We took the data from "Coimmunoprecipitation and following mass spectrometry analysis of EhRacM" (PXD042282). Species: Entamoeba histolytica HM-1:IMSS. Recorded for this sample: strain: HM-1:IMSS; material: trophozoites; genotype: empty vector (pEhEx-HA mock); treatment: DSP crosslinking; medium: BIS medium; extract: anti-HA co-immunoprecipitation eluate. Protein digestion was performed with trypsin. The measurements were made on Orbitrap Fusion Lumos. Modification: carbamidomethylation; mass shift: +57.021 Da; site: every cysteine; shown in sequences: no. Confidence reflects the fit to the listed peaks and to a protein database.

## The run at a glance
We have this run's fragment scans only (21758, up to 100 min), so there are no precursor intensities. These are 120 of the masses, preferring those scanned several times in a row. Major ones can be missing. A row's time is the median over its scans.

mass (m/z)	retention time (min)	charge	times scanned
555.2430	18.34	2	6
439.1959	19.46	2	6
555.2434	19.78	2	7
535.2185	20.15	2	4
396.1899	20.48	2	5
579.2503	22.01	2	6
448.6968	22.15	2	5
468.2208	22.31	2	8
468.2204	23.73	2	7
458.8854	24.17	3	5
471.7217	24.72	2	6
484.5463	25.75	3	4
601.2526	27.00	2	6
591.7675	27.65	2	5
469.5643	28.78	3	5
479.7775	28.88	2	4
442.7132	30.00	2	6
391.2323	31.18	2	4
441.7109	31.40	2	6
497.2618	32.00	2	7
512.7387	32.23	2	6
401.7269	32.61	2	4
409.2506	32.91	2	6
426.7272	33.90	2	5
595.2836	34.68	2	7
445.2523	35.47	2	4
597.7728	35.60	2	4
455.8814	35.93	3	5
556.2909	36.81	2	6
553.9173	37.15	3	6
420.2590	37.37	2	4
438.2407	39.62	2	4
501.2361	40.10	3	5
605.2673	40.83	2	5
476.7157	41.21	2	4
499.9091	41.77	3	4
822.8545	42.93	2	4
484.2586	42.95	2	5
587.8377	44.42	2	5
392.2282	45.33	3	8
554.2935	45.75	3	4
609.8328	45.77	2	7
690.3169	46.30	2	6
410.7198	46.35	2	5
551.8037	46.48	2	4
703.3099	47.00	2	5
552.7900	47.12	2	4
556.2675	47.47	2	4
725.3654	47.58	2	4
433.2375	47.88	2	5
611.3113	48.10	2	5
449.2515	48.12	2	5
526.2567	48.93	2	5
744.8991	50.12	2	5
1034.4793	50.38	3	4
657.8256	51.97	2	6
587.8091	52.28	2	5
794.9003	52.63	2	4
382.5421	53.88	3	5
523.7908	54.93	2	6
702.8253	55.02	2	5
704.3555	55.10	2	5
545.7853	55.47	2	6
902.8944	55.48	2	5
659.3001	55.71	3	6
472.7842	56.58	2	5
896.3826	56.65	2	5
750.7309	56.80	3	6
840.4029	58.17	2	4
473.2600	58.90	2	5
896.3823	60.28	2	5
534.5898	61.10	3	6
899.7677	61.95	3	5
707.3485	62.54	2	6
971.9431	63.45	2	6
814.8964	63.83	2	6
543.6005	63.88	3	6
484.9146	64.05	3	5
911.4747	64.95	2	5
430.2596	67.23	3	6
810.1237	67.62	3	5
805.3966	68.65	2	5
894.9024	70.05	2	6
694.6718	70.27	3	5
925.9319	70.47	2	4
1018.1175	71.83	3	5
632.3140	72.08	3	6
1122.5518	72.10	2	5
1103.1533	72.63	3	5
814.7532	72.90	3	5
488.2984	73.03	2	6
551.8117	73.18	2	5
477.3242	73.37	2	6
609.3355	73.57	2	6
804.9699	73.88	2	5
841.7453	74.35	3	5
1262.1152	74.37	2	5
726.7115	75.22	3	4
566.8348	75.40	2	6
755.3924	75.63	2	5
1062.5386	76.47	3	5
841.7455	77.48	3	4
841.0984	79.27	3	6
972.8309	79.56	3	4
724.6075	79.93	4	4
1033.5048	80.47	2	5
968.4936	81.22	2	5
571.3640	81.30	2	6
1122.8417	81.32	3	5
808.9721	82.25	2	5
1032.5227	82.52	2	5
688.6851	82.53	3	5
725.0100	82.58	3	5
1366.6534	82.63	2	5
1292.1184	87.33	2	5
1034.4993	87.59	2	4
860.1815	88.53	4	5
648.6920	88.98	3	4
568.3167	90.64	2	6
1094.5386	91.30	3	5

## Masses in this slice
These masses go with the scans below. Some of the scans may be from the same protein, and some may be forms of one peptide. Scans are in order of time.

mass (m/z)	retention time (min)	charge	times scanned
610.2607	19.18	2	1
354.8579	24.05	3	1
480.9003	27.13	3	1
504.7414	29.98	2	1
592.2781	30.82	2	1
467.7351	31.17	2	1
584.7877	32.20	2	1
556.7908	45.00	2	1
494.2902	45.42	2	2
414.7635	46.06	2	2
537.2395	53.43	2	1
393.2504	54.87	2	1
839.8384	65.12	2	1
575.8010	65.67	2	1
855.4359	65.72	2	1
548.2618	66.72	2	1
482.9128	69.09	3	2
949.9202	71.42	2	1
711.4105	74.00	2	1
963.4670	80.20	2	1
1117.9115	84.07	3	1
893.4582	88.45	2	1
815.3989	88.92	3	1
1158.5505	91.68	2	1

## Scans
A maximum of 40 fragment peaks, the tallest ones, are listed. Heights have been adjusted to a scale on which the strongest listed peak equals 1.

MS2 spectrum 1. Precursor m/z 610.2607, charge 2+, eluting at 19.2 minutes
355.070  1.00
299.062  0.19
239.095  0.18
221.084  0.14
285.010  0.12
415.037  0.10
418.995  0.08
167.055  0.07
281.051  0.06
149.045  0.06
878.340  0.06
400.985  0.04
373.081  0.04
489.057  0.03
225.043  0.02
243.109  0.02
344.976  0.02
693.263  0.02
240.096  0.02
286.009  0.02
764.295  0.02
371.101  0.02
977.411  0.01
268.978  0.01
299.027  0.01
Candidate peptides:
* GANVNACDENR | 90%
From: Rap/Ran GTPase activating protein, putative (EHI_151270, C4LSH0)
Interpreted peaks:
878.340  y7
243.109  b3
693.263  y5
764.295  y6
977.411  y8

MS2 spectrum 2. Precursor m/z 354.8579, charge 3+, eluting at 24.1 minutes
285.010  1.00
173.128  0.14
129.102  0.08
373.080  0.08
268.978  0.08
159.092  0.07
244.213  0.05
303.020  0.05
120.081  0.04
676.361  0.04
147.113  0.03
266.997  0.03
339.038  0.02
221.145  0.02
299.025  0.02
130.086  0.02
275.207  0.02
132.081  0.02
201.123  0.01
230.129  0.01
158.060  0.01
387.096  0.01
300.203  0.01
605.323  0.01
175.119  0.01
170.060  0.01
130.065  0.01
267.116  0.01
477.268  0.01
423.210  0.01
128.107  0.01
Candidate peptides:
* TVWAQSDKK | 98%
From: CXXC-rich protein (EHI_090380, C4M8L4)
Interpreted peaks:
173.128  a2
129.102  y1-H2O
159.092  Imm-W
676.361  y6
147.113  y1
130.086  y1-NH3
275.207  y2
201.123  b2
230.129  y4-H2O^2
605.323  y5
477.268  y4
423.210  y7-NH3^2

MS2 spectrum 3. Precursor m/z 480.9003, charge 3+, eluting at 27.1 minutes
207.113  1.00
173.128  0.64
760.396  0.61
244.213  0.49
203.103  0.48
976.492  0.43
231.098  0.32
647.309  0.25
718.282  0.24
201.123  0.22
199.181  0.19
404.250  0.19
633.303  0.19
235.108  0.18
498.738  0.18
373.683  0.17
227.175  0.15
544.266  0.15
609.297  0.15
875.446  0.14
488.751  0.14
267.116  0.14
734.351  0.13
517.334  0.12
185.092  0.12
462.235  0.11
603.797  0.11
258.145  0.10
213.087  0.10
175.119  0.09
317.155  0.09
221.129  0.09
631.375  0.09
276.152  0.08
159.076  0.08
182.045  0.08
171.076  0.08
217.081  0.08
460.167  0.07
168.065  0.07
Candidate peptides:
* AYTETDENIKEK | 99%
From: 18S rRNA aminocarboxypropyltransferase (EHI_100490, C4M0T7)
Interpreted peaks:
207.113  a2
976.492  y8
404.250  y3
235.108  b2
544.266  y9-H2O^2
875.446  y7
488.751  y8^2
517.334  y4
603.797  y10^2
258.145  y2-H2O
631.375  y5
276.152  y2
460.167  int. TDEN

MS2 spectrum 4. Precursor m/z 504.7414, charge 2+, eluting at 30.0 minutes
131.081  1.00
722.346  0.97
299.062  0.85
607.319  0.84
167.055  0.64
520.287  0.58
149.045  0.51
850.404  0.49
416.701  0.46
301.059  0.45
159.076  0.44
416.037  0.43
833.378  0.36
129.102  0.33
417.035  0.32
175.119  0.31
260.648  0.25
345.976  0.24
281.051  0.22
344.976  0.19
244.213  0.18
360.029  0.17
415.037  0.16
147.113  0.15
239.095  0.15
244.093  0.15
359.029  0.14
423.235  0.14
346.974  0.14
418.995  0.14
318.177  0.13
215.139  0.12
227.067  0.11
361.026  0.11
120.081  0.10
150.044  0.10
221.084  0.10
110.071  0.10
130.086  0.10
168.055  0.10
Candidate peptides:
* SAQDSPTFR | 99%
From: Rap/Ran GTPase activating protein, putative (EHI_151270, C4LSH0)
Interpreted peaks:
131.081  a2
722.346  y6
607.319  y5
520.287  y4
850.404  y7
416.701  y7-H2O^2
159.076  b2
833.378  y7-NH3
175.119  y1
260.648  y4^2
244.093  int. QD
423.235  y3
120.081  Imm-F

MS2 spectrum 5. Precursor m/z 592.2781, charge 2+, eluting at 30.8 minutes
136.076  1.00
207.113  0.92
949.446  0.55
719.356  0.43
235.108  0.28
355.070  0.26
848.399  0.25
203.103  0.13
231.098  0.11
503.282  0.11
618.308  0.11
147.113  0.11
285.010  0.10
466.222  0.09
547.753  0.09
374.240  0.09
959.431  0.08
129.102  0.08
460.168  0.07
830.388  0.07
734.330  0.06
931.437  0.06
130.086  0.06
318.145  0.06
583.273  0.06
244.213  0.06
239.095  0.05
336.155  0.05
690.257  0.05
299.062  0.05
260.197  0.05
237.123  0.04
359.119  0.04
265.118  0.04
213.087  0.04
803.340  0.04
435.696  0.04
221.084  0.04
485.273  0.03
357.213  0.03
Against scan 3, this peptide measures about 257.14 Da lighter. Shared peaks include scan 3's b2. Shifted by that mass: that scan's y3 to 147.113 (y1 here), y4 to 260.197 (y2 here), y5 to 374.240 (y3 here), y7 to 618.308 (y5 here), y8 to 719.356 (y6 here).
Candidate peptides:
* AYTETDENIK | 99%
From: 18S rRNA aminocarboxypropyltransferase (EHI_100490, C4M0T7)
Interpreted peaks:
136.076  Imm-Y
207.113  a2
949.446  y8
719.356  y6
235.108  b2
848.399  y7
203.103  int. TE-CO
231.098  int. TE
503.282  y4
618.308  y5
147.113  y1
466.222  y8-H2O^2
547.753  y9-H2O^2
374.240  y3
129.102  y1-H2O
460.168  int. TDEN
830.388  y7-H2O
931.437  y8-H2O
130.086  y1-NH3
318.145  b3-H2O
583.273  p-H2O^2
336.155  b3
260.197  y2
237.123  int. YT-CO
359.119  int. DEN
265.118  int. YT
213.087  int. TE-H2O
485.273  y4-H2O
357.213  y3-NH3

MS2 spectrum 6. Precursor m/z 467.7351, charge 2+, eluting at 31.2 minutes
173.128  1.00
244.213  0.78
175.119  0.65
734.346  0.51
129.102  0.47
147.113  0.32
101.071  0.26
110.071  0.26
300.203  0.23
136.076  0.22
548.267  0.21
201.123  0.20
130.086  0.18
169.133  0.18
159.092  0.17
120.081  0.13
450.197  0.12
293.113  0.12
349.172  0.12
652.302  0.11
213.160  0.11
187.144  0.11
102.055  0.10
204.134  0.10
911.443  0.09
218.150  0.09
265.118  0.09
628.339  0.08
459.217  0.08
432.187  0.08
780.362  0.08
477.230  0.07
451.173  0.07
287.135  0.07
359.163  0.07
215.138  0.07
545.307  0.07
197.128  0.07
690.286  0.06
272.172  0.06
Compared with scan 2, this peptide measures about 128.10 Da lighter. Recurring here: scan 2's b2 and y1. Shifted by that mass: scan 2's y4 to 349.172 (y3 here), y5 to 477.230 (y4 here), y6 to 548.267 (y5 here).
Candidate peptides:
* TVWAQSDK | 99%
From: CXXC-rich protein (EHI_090380, C4M8L4)
Interpreted peaks:
173.128  a2
734.346  y6
129.102  y1-H2O
147.113  y1
101.071  Imm-Q
548.267  y5
201.123  b2
130.086  y1-NH3
159.092  Imm-W
349.172  y3
459.217  p-NH3^2
477.230  y4
287.135  int. AQS
359.163  y6-NH3^2

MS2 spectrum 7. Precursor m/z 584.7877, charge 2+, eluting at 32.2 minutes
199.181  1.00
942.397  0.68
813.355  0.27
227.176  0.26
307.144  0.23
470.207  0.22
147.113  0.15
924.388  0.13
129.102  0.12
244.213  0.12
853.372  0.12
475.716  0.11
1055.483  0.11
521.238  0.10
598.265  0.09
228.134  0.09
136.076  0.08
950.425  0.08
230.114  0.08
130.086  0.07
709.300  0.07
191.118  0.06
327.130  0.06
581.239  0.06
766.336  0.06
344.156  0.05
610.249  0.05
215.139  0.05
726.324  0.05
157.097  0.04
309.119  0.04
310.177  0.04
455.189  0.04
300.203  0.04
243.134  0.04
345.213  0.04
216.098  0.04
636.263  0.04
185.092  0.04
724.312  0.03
Candidate peptides:
* LIESQQYCK | 99%
From: 1-acyl-glycerol-3-phosphate acyltransferase, putative (EHI_155730, C4LWC2)
Interpreted peaks:
199.181  a2
942.397  y7
813.355  y6
227.176  b2
307.144  y2
470.207  y3
147.113  y1
924.388  y7-H2O
129.102  y1-H2O
1055.483  y8
598.265  y4
136.076  Imm-Y
130.086  y1-NH3
709.300  y5-NH3
581.239  y4-NH3
344.156  int. SQQ
215.139  int. IE-CO
726.324  y5
243.134  int. IE
216.098  int. SQ

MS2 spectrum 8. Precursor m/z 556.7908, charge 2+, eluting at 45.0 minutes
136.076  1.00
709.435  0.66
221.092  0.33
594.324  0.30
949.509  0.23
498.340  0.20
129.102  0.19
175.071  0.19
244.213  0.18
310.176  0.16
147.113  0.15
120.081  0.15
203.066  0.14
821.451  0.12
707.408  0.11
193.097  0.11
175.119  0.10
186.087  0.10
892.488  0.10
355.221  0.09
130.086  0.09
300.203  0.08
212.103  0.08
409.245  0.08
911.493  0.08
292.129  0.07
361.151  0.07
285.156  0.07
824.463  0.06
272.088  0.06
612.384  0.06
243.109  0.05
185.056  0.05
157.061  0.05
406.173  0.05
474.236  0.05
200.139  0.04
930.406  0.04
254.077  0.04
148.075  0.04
Candidate peptides:
* YGANIGQVYK | 99%
From: Rap/Ran GTPase activating protein, putative (EHI_151270, C4LSH0)
Interpreted peaks:
136.076  Imm-Y
221.092  b2
594.324  y5
949.509  y9
129.102  y1-H2O
310.176  y2
147.113  y1
821.451  y7
707.408  y6
193.097  a2
186.087  int. AN
892.488  y8
130.086  y1-NH3
409.245  y3
292.129  b3
285.156  int. NIG
243.109  int. GAN
406.173  b4
Likely interfering peptide: DSSDPNPLIR [z=2] - y1 175.119, b2 203.066, y4 498.340, y5 612.384, y6 709.435, y7 824.463, y8 911.493

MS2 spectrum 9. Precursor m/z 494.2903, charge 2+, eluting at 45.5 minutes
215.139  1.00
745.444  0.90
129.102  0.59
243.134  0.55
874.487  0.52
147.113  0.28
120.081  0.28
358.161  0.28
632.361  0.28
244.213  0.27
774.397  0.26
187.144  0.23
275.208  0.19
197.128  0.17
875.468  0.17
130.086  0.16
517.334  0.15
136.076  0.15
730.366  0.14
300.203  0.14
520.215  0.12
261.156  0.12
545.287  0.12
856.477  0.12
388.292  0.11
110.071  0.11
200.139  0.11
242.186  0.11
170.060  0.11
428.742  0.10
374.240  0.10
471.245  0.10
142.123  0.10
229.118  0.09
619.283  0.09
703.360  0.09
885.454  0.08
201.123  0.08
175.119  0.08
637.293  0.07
Candidate peptides:
* IDIEEIKK | 95%
From: Dedicator of cytokinesis protein (EHI_120630, C4M8X4)
Interpreted peaks:
129.102  y1-H2O
874.487  y7
147.113  y1
358.161  int. DIE
275.208  y2
130.086  y1-NH3
517.334  y4
856.477  y7-H2O
388.292  y3
428.742  y7-H2O^2
471.245  b4
229.118  b2
201.123  a2

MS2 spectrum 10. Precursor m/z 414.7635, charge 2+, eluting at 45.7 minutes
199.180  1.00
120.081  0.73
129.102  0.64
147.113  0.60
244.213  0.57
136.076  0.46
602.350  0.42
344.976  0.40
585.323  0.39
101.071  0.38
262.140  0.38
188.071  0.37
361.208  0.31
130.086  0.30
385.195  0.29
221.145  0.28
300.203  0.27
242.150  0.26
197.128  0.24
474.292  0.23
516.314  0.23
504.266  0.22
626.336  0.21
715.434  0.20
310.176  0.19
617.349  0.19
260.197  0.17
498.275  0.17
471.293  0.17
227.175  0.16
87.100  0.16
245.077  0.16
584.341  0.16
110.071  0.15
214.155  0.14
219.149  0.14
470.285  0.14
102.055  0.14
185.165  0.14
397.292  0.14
Candidate peptides:
* LIQIVDK | 99%
From: Rap/Ran GTPase activating protein, putative (EHI_151270, C4LSH0)
Interpreted peaks:
199.180  a2
129.102  y1-H2O
147.113  y1
602.350  y5
585.323  y5-NH3
101.071  Imm-Q
262.140  y2
361.208  y3
130.086  y1-NH3
474.292  y4
715.434  y6
227.175  b2
584.341  y5-H2O

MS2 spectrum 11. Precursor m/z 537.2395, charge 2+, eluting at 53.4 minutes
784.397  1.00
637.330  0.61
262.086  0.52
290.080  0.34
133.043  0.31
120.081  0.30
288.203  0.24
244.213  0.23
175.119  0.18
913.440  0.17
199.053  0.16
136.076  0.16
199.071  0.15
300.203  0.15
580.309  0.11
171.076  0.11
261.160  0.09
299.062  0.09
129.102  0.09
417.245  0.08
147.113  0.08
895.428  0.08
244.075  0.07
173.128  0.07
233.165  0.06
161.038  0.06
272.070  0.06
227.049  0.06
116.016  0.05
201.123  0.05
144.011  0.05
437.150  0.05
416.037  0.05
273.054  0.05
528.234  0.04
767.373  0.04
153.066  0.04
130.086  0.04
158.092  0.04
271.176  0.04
Candidate peptides:
* CEFGYELR | 99%
From: CXXC-rich protein (EHI_090380, C4M8L4)
Interpreted peaks:
784.397  y6
637.330  y5
262.086  a2
290.080  b2
133.043  a1
120.081  Imm-F
288.203  y2
175.119  y1
913.440  y7
136.076  Imm-Y
580.309  y4
417.245  y3
895.428  y7-H2O
272.070  b2-H2O
437.150  b3
528.234  p-H2O^2
767.373  y6-NH3
158.092  y1-NH3
271.176  y2-NH3

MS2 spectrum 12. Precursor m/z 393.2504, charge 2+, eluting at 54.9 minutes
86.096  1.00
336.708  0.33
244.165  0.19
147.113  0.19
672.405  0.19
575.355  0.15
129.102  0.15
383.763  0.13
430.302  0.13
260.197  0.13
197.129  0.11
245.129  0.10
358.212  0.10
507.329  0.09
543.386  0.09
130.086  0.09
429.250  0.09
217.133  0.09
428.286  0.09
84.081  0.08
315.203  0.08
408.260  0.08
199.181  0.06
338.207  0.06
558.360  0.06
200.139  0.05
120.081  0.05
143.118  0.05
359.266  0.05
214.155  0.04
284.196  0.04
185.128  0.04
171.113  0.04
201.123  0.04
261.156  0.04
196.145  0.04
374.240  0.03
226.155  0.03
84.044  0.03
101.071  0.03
Candidate peptides:
* IPFIAPK | 90%
Interpreted peaks:
86.096  Imm-L/I
336.708  y6^2
244.165  y2
147.113  y1
672.405  y6
575.355  y5
129.102  y1-H2O
245.129  int. PF
358.212  b3
130.086  y1-NH3
429.250  int. PFIA
217.133  int. PF-CO
428.286  y4
84.081  Imm-K-NH3
315.203  y3
120.081  Imm-F
185.128  int. IA
226.155  y2-H2O

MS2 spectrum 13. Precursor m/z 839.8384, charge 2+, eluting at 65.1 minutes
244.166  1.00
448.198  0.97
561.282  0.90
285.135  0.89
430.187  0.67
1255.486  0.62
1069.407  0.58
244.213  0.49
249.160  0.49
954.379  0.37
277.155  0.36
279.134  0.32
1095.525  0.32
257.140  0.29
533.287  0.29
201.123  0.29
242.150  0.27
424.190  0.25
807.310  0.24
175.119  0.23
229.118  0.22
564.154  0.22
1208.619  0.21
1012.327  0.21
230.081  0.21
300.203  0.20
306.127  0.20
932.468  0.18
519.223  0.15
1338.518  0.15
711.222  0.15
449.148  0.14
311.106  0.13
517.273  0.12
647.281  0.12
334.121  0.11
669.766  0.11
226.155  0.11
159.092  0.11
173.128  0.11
Candidate peptides:
* LYM(ox)WDFCQCDPK | 99%
From: 18S rRNA aminocarboxypropyltransferase (EHI_100490, C4M0T7)
Interpreted peaks:
244.166  y2
1255.486  y9
1069.407  y8
249.160  a2
954.379  y7
277.155  b2
424.190  b3
807.310  y6
564.154  int. CQCD
519.223  y4
1338.518  y10-CH4SO
449.148  int. M(ox)WD
647.281  y5
226.155  y2-H2O
159.092  Imm-W

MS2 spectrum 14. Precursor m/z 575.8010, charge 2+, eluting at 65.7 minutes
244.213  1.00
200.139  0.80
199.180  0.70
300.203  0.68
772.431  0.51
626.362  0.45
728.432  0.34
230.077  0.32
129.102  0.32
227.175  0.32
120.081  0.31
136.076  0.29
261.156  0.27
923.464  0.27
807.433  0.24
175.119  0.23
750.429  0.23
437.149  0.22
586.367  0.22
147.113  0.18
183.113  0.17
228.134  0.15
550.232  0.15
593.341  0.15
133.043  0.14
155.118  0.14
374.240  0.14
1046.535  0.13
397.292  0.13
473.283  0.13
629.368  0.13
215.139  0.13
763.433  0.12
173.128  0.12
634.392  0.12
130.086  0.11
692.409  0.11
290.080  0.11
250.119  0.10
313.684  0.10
Candidate peptides:
* NLCEFLINK | 99%
From: Rap/Ran GTPase activating protein, putative (EHI_151270, C4LSH0)
Interpreted peaks:
200.139  a2
129.102  y1-H2O
120.081  Imm-F
261.156  y2
923.464  y7
437.149  int. CEF
147.113  y1
228.134  b2
550.232  int. LCEF
133.043  Imm-C(cam)
374.240  y3
763.433  y6
634.392  y5
130.086  y1-NH3

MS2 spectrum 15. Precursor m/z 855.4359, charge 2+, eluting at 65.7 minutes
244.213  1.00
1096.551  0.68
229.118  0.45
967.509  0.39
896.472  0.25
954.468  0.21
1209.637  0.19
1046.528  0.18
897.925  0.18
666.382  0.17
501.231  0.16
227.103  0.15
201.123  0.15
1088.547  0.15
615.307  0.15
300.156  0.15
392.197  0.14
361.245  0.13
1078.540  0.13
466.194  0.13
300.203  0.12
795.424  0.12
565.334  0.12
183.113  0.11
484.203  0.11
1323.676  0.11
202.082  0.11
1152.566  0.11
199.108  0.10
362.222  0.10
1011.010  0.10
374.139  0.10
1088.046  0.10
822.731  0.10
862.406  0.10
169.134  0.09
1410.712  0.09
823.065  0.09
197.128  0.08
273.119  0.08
Candidate peptides:
* IDASNIEATETGFTLK | 99%
From: Rap/Ran GTPase activating protein, putative (EHI_151270, C4LSH0)
Interpreted peaks:
1096.551  y10
229.118  b2
967.509  y9
896.472  y8
1209.637  y11
666.382  y6
501.231  b5
201.123  a2
300.156  b3
361.245  y3
1078.540  y10-H2O
795.424  y7
565.334  y5
484.203  b5-NH3
1323.676  y12
202.082  int. SN
1410.712  y13
273.119  int. ASN

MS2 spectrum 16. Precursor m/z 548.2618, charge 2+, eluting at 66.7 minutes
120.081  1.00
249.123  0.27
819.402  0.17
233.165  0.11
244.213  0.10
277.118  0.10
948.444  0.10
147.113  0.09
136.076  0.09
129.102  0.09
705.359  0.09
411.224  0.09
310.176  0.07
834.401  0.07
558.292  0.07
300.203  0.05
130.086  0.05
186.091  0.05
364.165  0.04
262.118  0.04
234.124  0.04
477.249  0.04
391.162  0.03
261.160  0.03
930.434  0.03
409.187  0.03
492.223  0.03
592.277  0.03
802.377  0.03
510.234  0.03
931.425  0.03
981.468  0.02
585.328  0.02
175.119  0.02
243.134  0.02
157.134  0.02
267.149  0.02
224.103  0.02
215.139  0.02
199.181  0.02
Candidate peptides:
* FENFFTYK | 99%
From: Rap/Ran GTPase activating protein, putative (EHI_151270, C4LSH0)
Interpreted peaks:
120.081  Imm-F
249.123  a2
819.402  y6
277.118  b2
948.444  y7
147.113  y1
136.076  Imm-Y
129.102  y1-H2O
705.359  y5
411.224  y3
310.176  y2
558.292  y4
130.086  y1-NH3
262.118  int. NF
234.124  int. NF-CO
391.162  b3
930.434  y7-H2O
409.187  int. NFF
802.377  y6-NH3
510.234  int. NFFT
931.425  y7-NH3

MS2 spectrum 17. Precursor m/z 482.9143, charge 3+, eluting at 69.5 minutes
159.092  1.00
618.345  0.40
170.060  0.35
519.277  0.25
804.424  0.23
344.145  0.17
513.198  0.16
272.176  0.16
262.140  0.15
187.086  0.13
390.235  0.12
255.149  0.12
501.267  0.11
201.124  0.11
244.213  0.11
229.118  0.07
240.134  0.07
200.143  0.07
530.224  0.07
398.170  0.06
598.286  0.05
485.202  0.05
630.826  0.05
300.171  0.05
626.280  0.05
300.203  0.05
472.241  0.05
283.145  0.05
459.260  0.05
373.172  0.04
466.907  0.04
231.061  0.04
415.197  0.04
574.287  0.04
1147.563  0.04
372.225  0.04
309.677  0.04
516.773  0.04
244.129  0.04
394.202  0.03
Candidate peptides:
* WLDDLWVEKDK | 99%
From: 1-acyl-glycerol-3-phosphate acyltransferase, putative (EHI_155730, C4LWC2)
Interpreted peaks:
159.092  Imm-W
618.345  y5
519.277  y4
804.424  y6
344.145  int. LDD
272.176  a2
262.140  y2
390.235  y3
501.267  y4-H2O
201.124  int. LD-CO
229.118  int. LD
530.224  b4
630.826  y10^2
300.171  b2
472.241  int. VEKD
459.260  y7^2
373.172  int. EKD
231.061  int. DD
415.197  b3
574.287  y9^2
1147.563  y9
372.225  y3-H2O
309.677  y5^2
516.773  y8^2
244.129  y2-H2O
394.202  y6-NH3^2

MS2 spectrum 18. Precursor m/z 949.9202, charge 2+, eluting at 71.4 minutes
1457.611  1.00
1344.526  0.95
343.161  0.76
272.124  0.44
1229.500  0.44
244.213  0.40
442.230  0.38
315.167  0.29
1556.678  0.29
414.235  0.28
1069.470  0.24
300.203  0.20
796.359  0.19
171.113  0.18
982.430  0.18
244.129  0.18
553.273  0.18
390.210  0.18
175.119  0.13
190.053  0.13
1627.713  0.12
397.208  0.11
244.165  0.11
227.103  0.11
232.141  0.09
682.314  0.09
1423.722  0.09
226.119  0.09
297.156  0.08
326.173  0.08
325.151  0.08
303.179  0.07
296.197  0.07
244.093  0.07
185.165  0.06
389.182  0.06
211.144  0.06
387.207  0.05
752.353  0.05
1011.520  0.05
Candidate peptides:
* N(deam)GVAVIDCSWNEYSAGR | 95%
From: 18S rRNA aminocarboxypropyltransferase (EHI_100490, C4M0T7)
Interpreted peaks:
1457.611  y12
1344.526  y11
343.161  b4
272.124  b3
1229.500  y10
442.230  b5
315.167  a4
1556.678  y13
414.235  a5
1069.470  y9
796.359  y7
171.113  int. VA
982.430  y8
244.129  a3
553.273  y5
390.210  y4
175.119  y1
1627.713  y14
232.141  y2
682.314  y6
325.151  b4-H2O
303.179  y3
244.093  int. NE

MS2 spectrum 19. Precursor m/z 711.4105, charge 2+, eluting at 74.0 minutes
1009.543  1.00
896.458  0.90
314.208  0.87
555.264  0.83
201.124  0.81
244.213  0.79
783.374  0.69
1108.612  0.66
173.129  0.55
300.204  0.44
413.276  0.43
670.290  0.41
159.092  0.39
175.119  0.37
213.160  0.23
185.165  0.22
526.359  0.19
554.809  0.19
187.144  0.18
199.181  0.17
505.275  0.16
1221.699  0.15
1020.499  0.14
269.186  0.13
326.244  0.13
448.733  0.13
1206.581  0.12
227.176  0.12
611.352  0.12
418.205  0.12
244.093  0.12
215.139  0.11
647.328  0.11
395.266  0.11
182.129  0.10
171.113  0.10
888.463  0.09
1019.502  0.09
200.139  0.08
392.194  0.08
Candidate peptides:
* SLIVLLIDHGADR | 99%
From: Rap/Ran GTPase activating protein, putative (EHI_151270, C4LSH0)
Interpreted peaks:
1009.543  y9
896.458  y8
314.208  b3
555.264  y5
201.124  b2
783.374  y7
1108.612  y10
173.129  a2
413.276  b4
670.290  y6
175.119  y1
213.160  int. IV
185.165  int. IV-CO
526.359  b5
554.809  y10^2
199.181  int. LI-CO
505.275  y9^2
1221.699  y11
326.244  int. LIV
448.733  y8^2
227.176  int. LI
611.352  y11^2
418.205  y4
244.093  int. GAD
395.266  b4-H2O
392.194  y7^2

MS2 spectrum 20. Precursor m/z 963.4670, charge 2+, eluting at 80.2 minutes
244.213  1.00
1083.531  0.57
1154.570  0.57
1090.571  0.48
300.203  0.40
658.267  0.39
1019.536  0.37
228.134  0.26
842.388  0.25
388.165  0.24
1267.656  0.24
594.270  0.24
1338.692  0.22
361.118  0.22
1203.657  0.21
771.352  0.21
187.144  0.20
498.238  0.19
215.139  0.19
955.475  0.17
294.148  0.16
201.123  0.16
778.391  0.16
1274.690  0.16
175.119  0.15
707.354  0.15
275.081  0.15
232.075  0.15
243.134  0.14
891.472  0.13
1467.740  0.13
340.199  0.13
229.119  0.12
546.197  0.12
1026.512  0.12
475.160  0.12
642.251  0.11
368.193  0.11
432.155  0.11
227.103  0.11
Candidate peptides:
* LNCAEALAGALAICGFM(ox)K | 99%
From: 18S rRNA aminocarboxypropyltransferase (EHI_100490, C4M0T7)
Interpreted peaks:
1083.531  y10
1154.570  y11
1090.571  y11-CH4SO
658.267  y5
1019.536  y10-CH4SO
228.134  b2
842.388  y7
388.165  b3
1267.656  y12
594.270  y5-CH4SO
1338.692  y13
361.118  int. CAE
1203.657  y12-CH4SO
771.352  y6
498.238  y4
955.475  y8
294.148  y2
778.391  y7-CH4SO
1274.690  y13-CH4SO
707.354  y6-CH4SO
275.081  int. NC
232.075  int. CA
891.472  y8-CH4SO
1467.740  y14
1026.512  y9
475.160  int. NCAE
642.251  b6-NH3
432.155  int. CAEA

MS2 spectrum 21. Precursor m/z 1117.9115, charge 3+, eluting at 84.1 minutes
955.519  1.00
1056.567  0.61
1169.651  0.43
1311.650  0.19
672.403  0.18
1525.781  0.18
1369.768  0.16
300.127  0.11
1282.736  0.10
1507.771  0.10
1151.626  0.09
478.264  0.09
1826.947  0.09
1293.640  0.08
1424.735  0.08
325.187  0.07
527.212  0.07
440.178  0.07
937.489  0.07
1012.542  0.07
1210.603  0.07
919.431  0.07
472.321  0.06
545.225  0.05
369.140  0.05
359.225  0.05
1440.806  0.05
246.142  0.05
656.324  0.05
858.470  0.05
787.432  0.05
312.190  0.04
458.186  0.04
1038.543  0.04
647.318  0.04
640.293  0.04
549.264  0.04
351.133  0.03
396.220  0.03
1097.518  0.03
Candidate peptides:
* TLPINASFHGICLTPDSSASLLTPADAEIIAR | 99%
From: 18S rRNA aminocarboxypropyltransferase (EHI_100490, C4M0T7)
Interpreted peaks:
955.519  y9
1056.567  y10
1169.651  y11
1311.650  b12
672.403  y6
1525.781  b14
1369.768  y13
1282.736  y12
1507.771  b14-H2O
1151.626  b11
478.264  y9^2
1826.947  y18
1293.640  b12-H2O
1424.735  b13
325.187  int. PIN
472.321  y4
1440.806  y14
656.324  b12^2
858.470  y8
787.432  y7
312.190  b3
458.186  int. PDSSA
1038.543  b10
647.318  b12-H2O^2
396.220  int. PINA

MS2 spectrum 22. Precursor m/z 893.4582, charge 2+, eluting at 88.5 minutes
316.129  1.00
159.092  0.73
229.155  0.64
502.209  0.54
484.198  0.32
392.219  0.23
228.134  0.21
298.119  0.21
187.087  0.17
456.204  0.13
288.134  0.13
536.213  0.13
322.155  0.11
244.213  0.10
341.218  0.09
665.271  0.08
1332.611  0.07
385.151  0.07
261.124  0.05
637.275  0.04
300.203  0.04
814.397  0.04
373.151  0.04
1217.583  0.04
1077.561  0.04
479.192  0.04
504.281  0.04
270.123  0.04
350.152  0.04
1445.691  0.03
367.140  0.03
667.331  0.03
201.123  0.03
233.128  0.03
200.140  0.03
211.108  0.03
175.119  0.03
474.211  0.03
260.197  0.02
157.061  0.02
Candidate peptides:
* LNLLDFQQFYEDIK | 90%
From: Dedicator of cytokinesis protein (EHI_120630, C4M8X4)
Interpreted peaks:
228.134  b2
341.218  b3
1332.611  y10
814.397  y6
1217.583  y9
1445.691  y11
667.331  y5
200.140  a2
211.108  b2-NH3
260.197  y2

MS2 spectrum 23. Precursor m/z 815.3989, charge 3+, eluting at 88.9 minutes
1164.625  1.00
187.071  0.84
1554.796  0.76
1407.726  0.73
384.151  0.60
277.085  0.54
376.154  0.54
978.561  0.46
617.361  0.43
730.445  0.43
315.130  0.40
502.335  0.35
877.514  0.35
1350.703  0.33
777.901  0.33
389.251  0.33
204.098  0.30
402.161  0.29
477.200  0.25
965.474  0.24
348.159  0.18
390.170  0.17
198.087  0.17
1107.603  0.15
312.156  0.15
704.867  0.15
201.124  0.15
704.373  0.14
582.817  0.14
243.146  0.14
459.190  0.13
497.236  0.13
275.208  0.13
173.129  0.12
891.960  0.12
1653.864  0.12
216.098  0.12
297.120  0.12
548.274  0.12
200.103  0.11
Candidate peptides:
* DAQSIM(ox)EVFGWGETFLDINKK | 99%
From: 18S rRNA aminocarboxypropyltransferase (EHI_100490, C4M0T7)
Interpreted peaks:
1164.625  y10
187.071  b2
1554.796  y13
1407.726  y12
384.151  b4-H2O
277.085  int. M(ox)E
376.154  int. M(ox)EV
978.561  y8
617.361  y5
730.445  y6
315.130  b3
502.335  y4
877.514  y7
1350.703  y11
777.901  y13^2
389.251  y3
402.161  b4
477.200  int. SIM(ox)E
965.474  y16^2
348.159  int. SIM(ox)
390.170  int. IM(ox)E
198.087  int. QS-H2O
1107.603  y9
201.124  int. SI
704.373  y12^2
582.817  y10^2
243.146  int. NK
497.236  b5-H2O
275.208  y2
173.129  int. SI-CO
891.960  y15^2
1653.864  y14
216.098  int. QS
297.120  b3-H2O
200.103  int. AQ

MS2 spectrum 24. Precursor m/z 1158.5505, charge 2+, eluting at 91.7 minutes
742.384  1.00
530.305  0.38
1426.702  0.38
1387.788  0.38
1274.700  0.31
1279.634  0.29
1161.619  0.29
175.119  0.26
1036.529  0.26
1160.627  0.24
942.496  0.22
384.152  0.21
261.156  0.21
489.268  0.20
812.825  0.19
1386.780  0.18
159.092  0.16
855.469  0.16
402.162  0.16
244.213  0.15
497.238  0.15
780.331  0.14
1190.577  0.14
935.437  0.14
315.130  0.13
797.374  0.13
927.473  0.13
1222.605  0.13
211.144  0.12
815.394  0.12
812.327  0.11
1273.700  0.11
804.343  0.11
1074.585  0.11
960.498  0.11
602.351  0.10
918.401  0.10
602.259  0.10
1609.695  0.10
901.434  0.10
Compared with scan 23, the neutral mass is about 128.09 Da lighter. Shared peaks include scan 23's b3 and b4. Moved by the same mass: that scan's y3 to 261.156 (y2 here), y5 to 489.268 (y4 here), y6 to 602.351 (y5 here), y10 to 1036.529 (y9 here), y11 to 1222.605 (y10 here).
Candidate peptides:
* DAQSIM(ox)EVFGWGETFLDINK | 99%
From: 18S rRNA aminocarboxypropyltransferase (EHI_100490, C4M0T7)
Interpreted peaks:
1426.702  y12
1279.634  y11
1036.529  y9
384.152  b4-H2O
261.156  y2
489.268  y4
159.092  Imm-W
402.162  b4
497.238  b5-H2O
315.130  b3
1222.605  y10
602.351  y5
901.434  y15^2
Likely interfering peptide: LLSEEQNIIISLTNEINELK [z=2] - b8 927.473, y8 960.498, y11 1273.700, y12 1386.780

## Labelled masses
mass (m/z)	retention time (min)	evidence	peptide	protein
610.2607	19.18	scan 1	GANVNACDENR	Rap/Ran GTPase activating protein, putative (C4LSH0)
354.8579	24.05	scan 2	TVWAQSDKK	CXXC-rich protein (C4M8L4)
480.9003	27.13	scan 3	AYTETDENIKEK	18S rRNA aminocarboxypropyltransferase (C4M0T7)
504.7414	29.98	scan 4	SAQDSPTFR	Rap/Ran GTPase activating protein, putative (C4LSH0)
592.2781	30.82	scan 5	AYTETDENIK	18S rRNA aminocarboxypropyltransferase (C4M0T7)
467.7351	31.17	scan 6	TVWAQSDK	CXXC-rich protein (C4M8L4)
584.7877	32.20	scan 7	LIESQQYCK	1-acyl-glycerol-3-phosphate acyltransferase, putative (C4LWC2)
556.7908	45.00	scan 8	YGANIGQVYK	Rap/Ran GTPase activating protein, putative (C4LSH0)
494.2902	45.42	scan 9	IDIEEIKK	Dedicator of cytokinesis protein (C4M8X4)
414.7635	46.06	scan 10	LIQIVDK	Rap/Ran GTPase activating protein, putative (C4LSH0)
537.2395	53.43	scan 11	CEFGYELR	CXXC-rich protein (C4M8L4)
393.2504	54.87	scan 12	IPFIAPK	-
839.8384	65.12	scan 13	LYM(ox)WDFCQCDPK	18S rRNA aminocarboxypropyltransferase (C4M0T7)
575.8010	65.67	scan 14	NLCEFLINK	Rap/Ran GTPase activating protein, putative (C4LSH0)
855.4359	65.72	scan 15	IDASNIEATETGFTLK	Rap/Ran GTPase activating protein, putative (C4LSH0)
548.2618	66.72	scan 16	FENFFTYK	Rap/Ran GTPase activating protein, putative (C4LSH0)
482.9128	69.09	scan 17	WLDDLWVEKDK	1-acyl-glycerol-3-phosphate acyltransferase, putative (C4LWC2)
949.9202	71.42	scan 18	N(deam)GVAVIDCSWNEYSAGR	18S rRNA aminocarboxypropyltransferase (C4M0T7)
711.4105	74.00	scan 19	SLIVLLIDHGADR	Rap/Ran GTPase activating protein, putative (C4LSH0)
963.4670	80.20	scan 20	LNCAEALAGALAICGFM(ox)K	18S rRNA aminocarboxypropyltransferase (C4M0T7)
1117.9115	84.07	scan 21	TLPINASFHGICLTPDSSASLLTPADAEIIAR	18S rRNA aminocarboxypropyltransferase (C4M0T7)
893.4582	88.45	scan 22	LNLLDFQQFYEDIK	Dedicator of cytokinesis protein (C4M8X4)
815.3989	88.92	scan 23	DAQSIM(ox)EVFGWGETFLDINKK	18S rRNA aminocarboxypropyltransferase (C4M0T7)
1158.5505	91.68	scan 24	DAQSIM(ox)EVFGWGETFLDINK	18S rRNA aminocarboxypropyltransferase (C4M0T7)

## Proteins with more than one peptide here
- Scans 1, 4, 8, 10, 14, 15, 16 and 19: 8 peptides of Rap/Ran GTPase activating protein, putative (EHI_151270, C4LSH0). These scans cover residues 125-140, 169-175, 221-240, 256-268, 374-383, 570-577 and 768-776 of its 798 residues.
- Scans 2, 6 and 11: 3 peptides of CXXC-rich protein (EHI_090380, C4M8L4). These scans cover residues 51-58 and 134-142 of its 142 residues.
- Scans 3, 5, 13, 18, 20, 21, 23 and 24: 8 peptides of 18S rRNA aminocarboxypropyltransferase (EHI_100490, C4M0T7). These scans cover residues 9-20, 35-83, 116-154 and 174-185 of its 234 residues.
- Scans 7 and 17: 2 peptides of 1-acyl-glycerol-3-phosphate acyltransferase, putative (EHI_155730, C4LWC2). These scans cover residues 187-195 and 274-284 of its 323 residues.
- Scans 9 and 22: 2 peptides of Dedicator of cytokinesis protein (EHI_120630, C4M8X4). These scans cover residues 88-101 and 408-415 of its 2524 residues.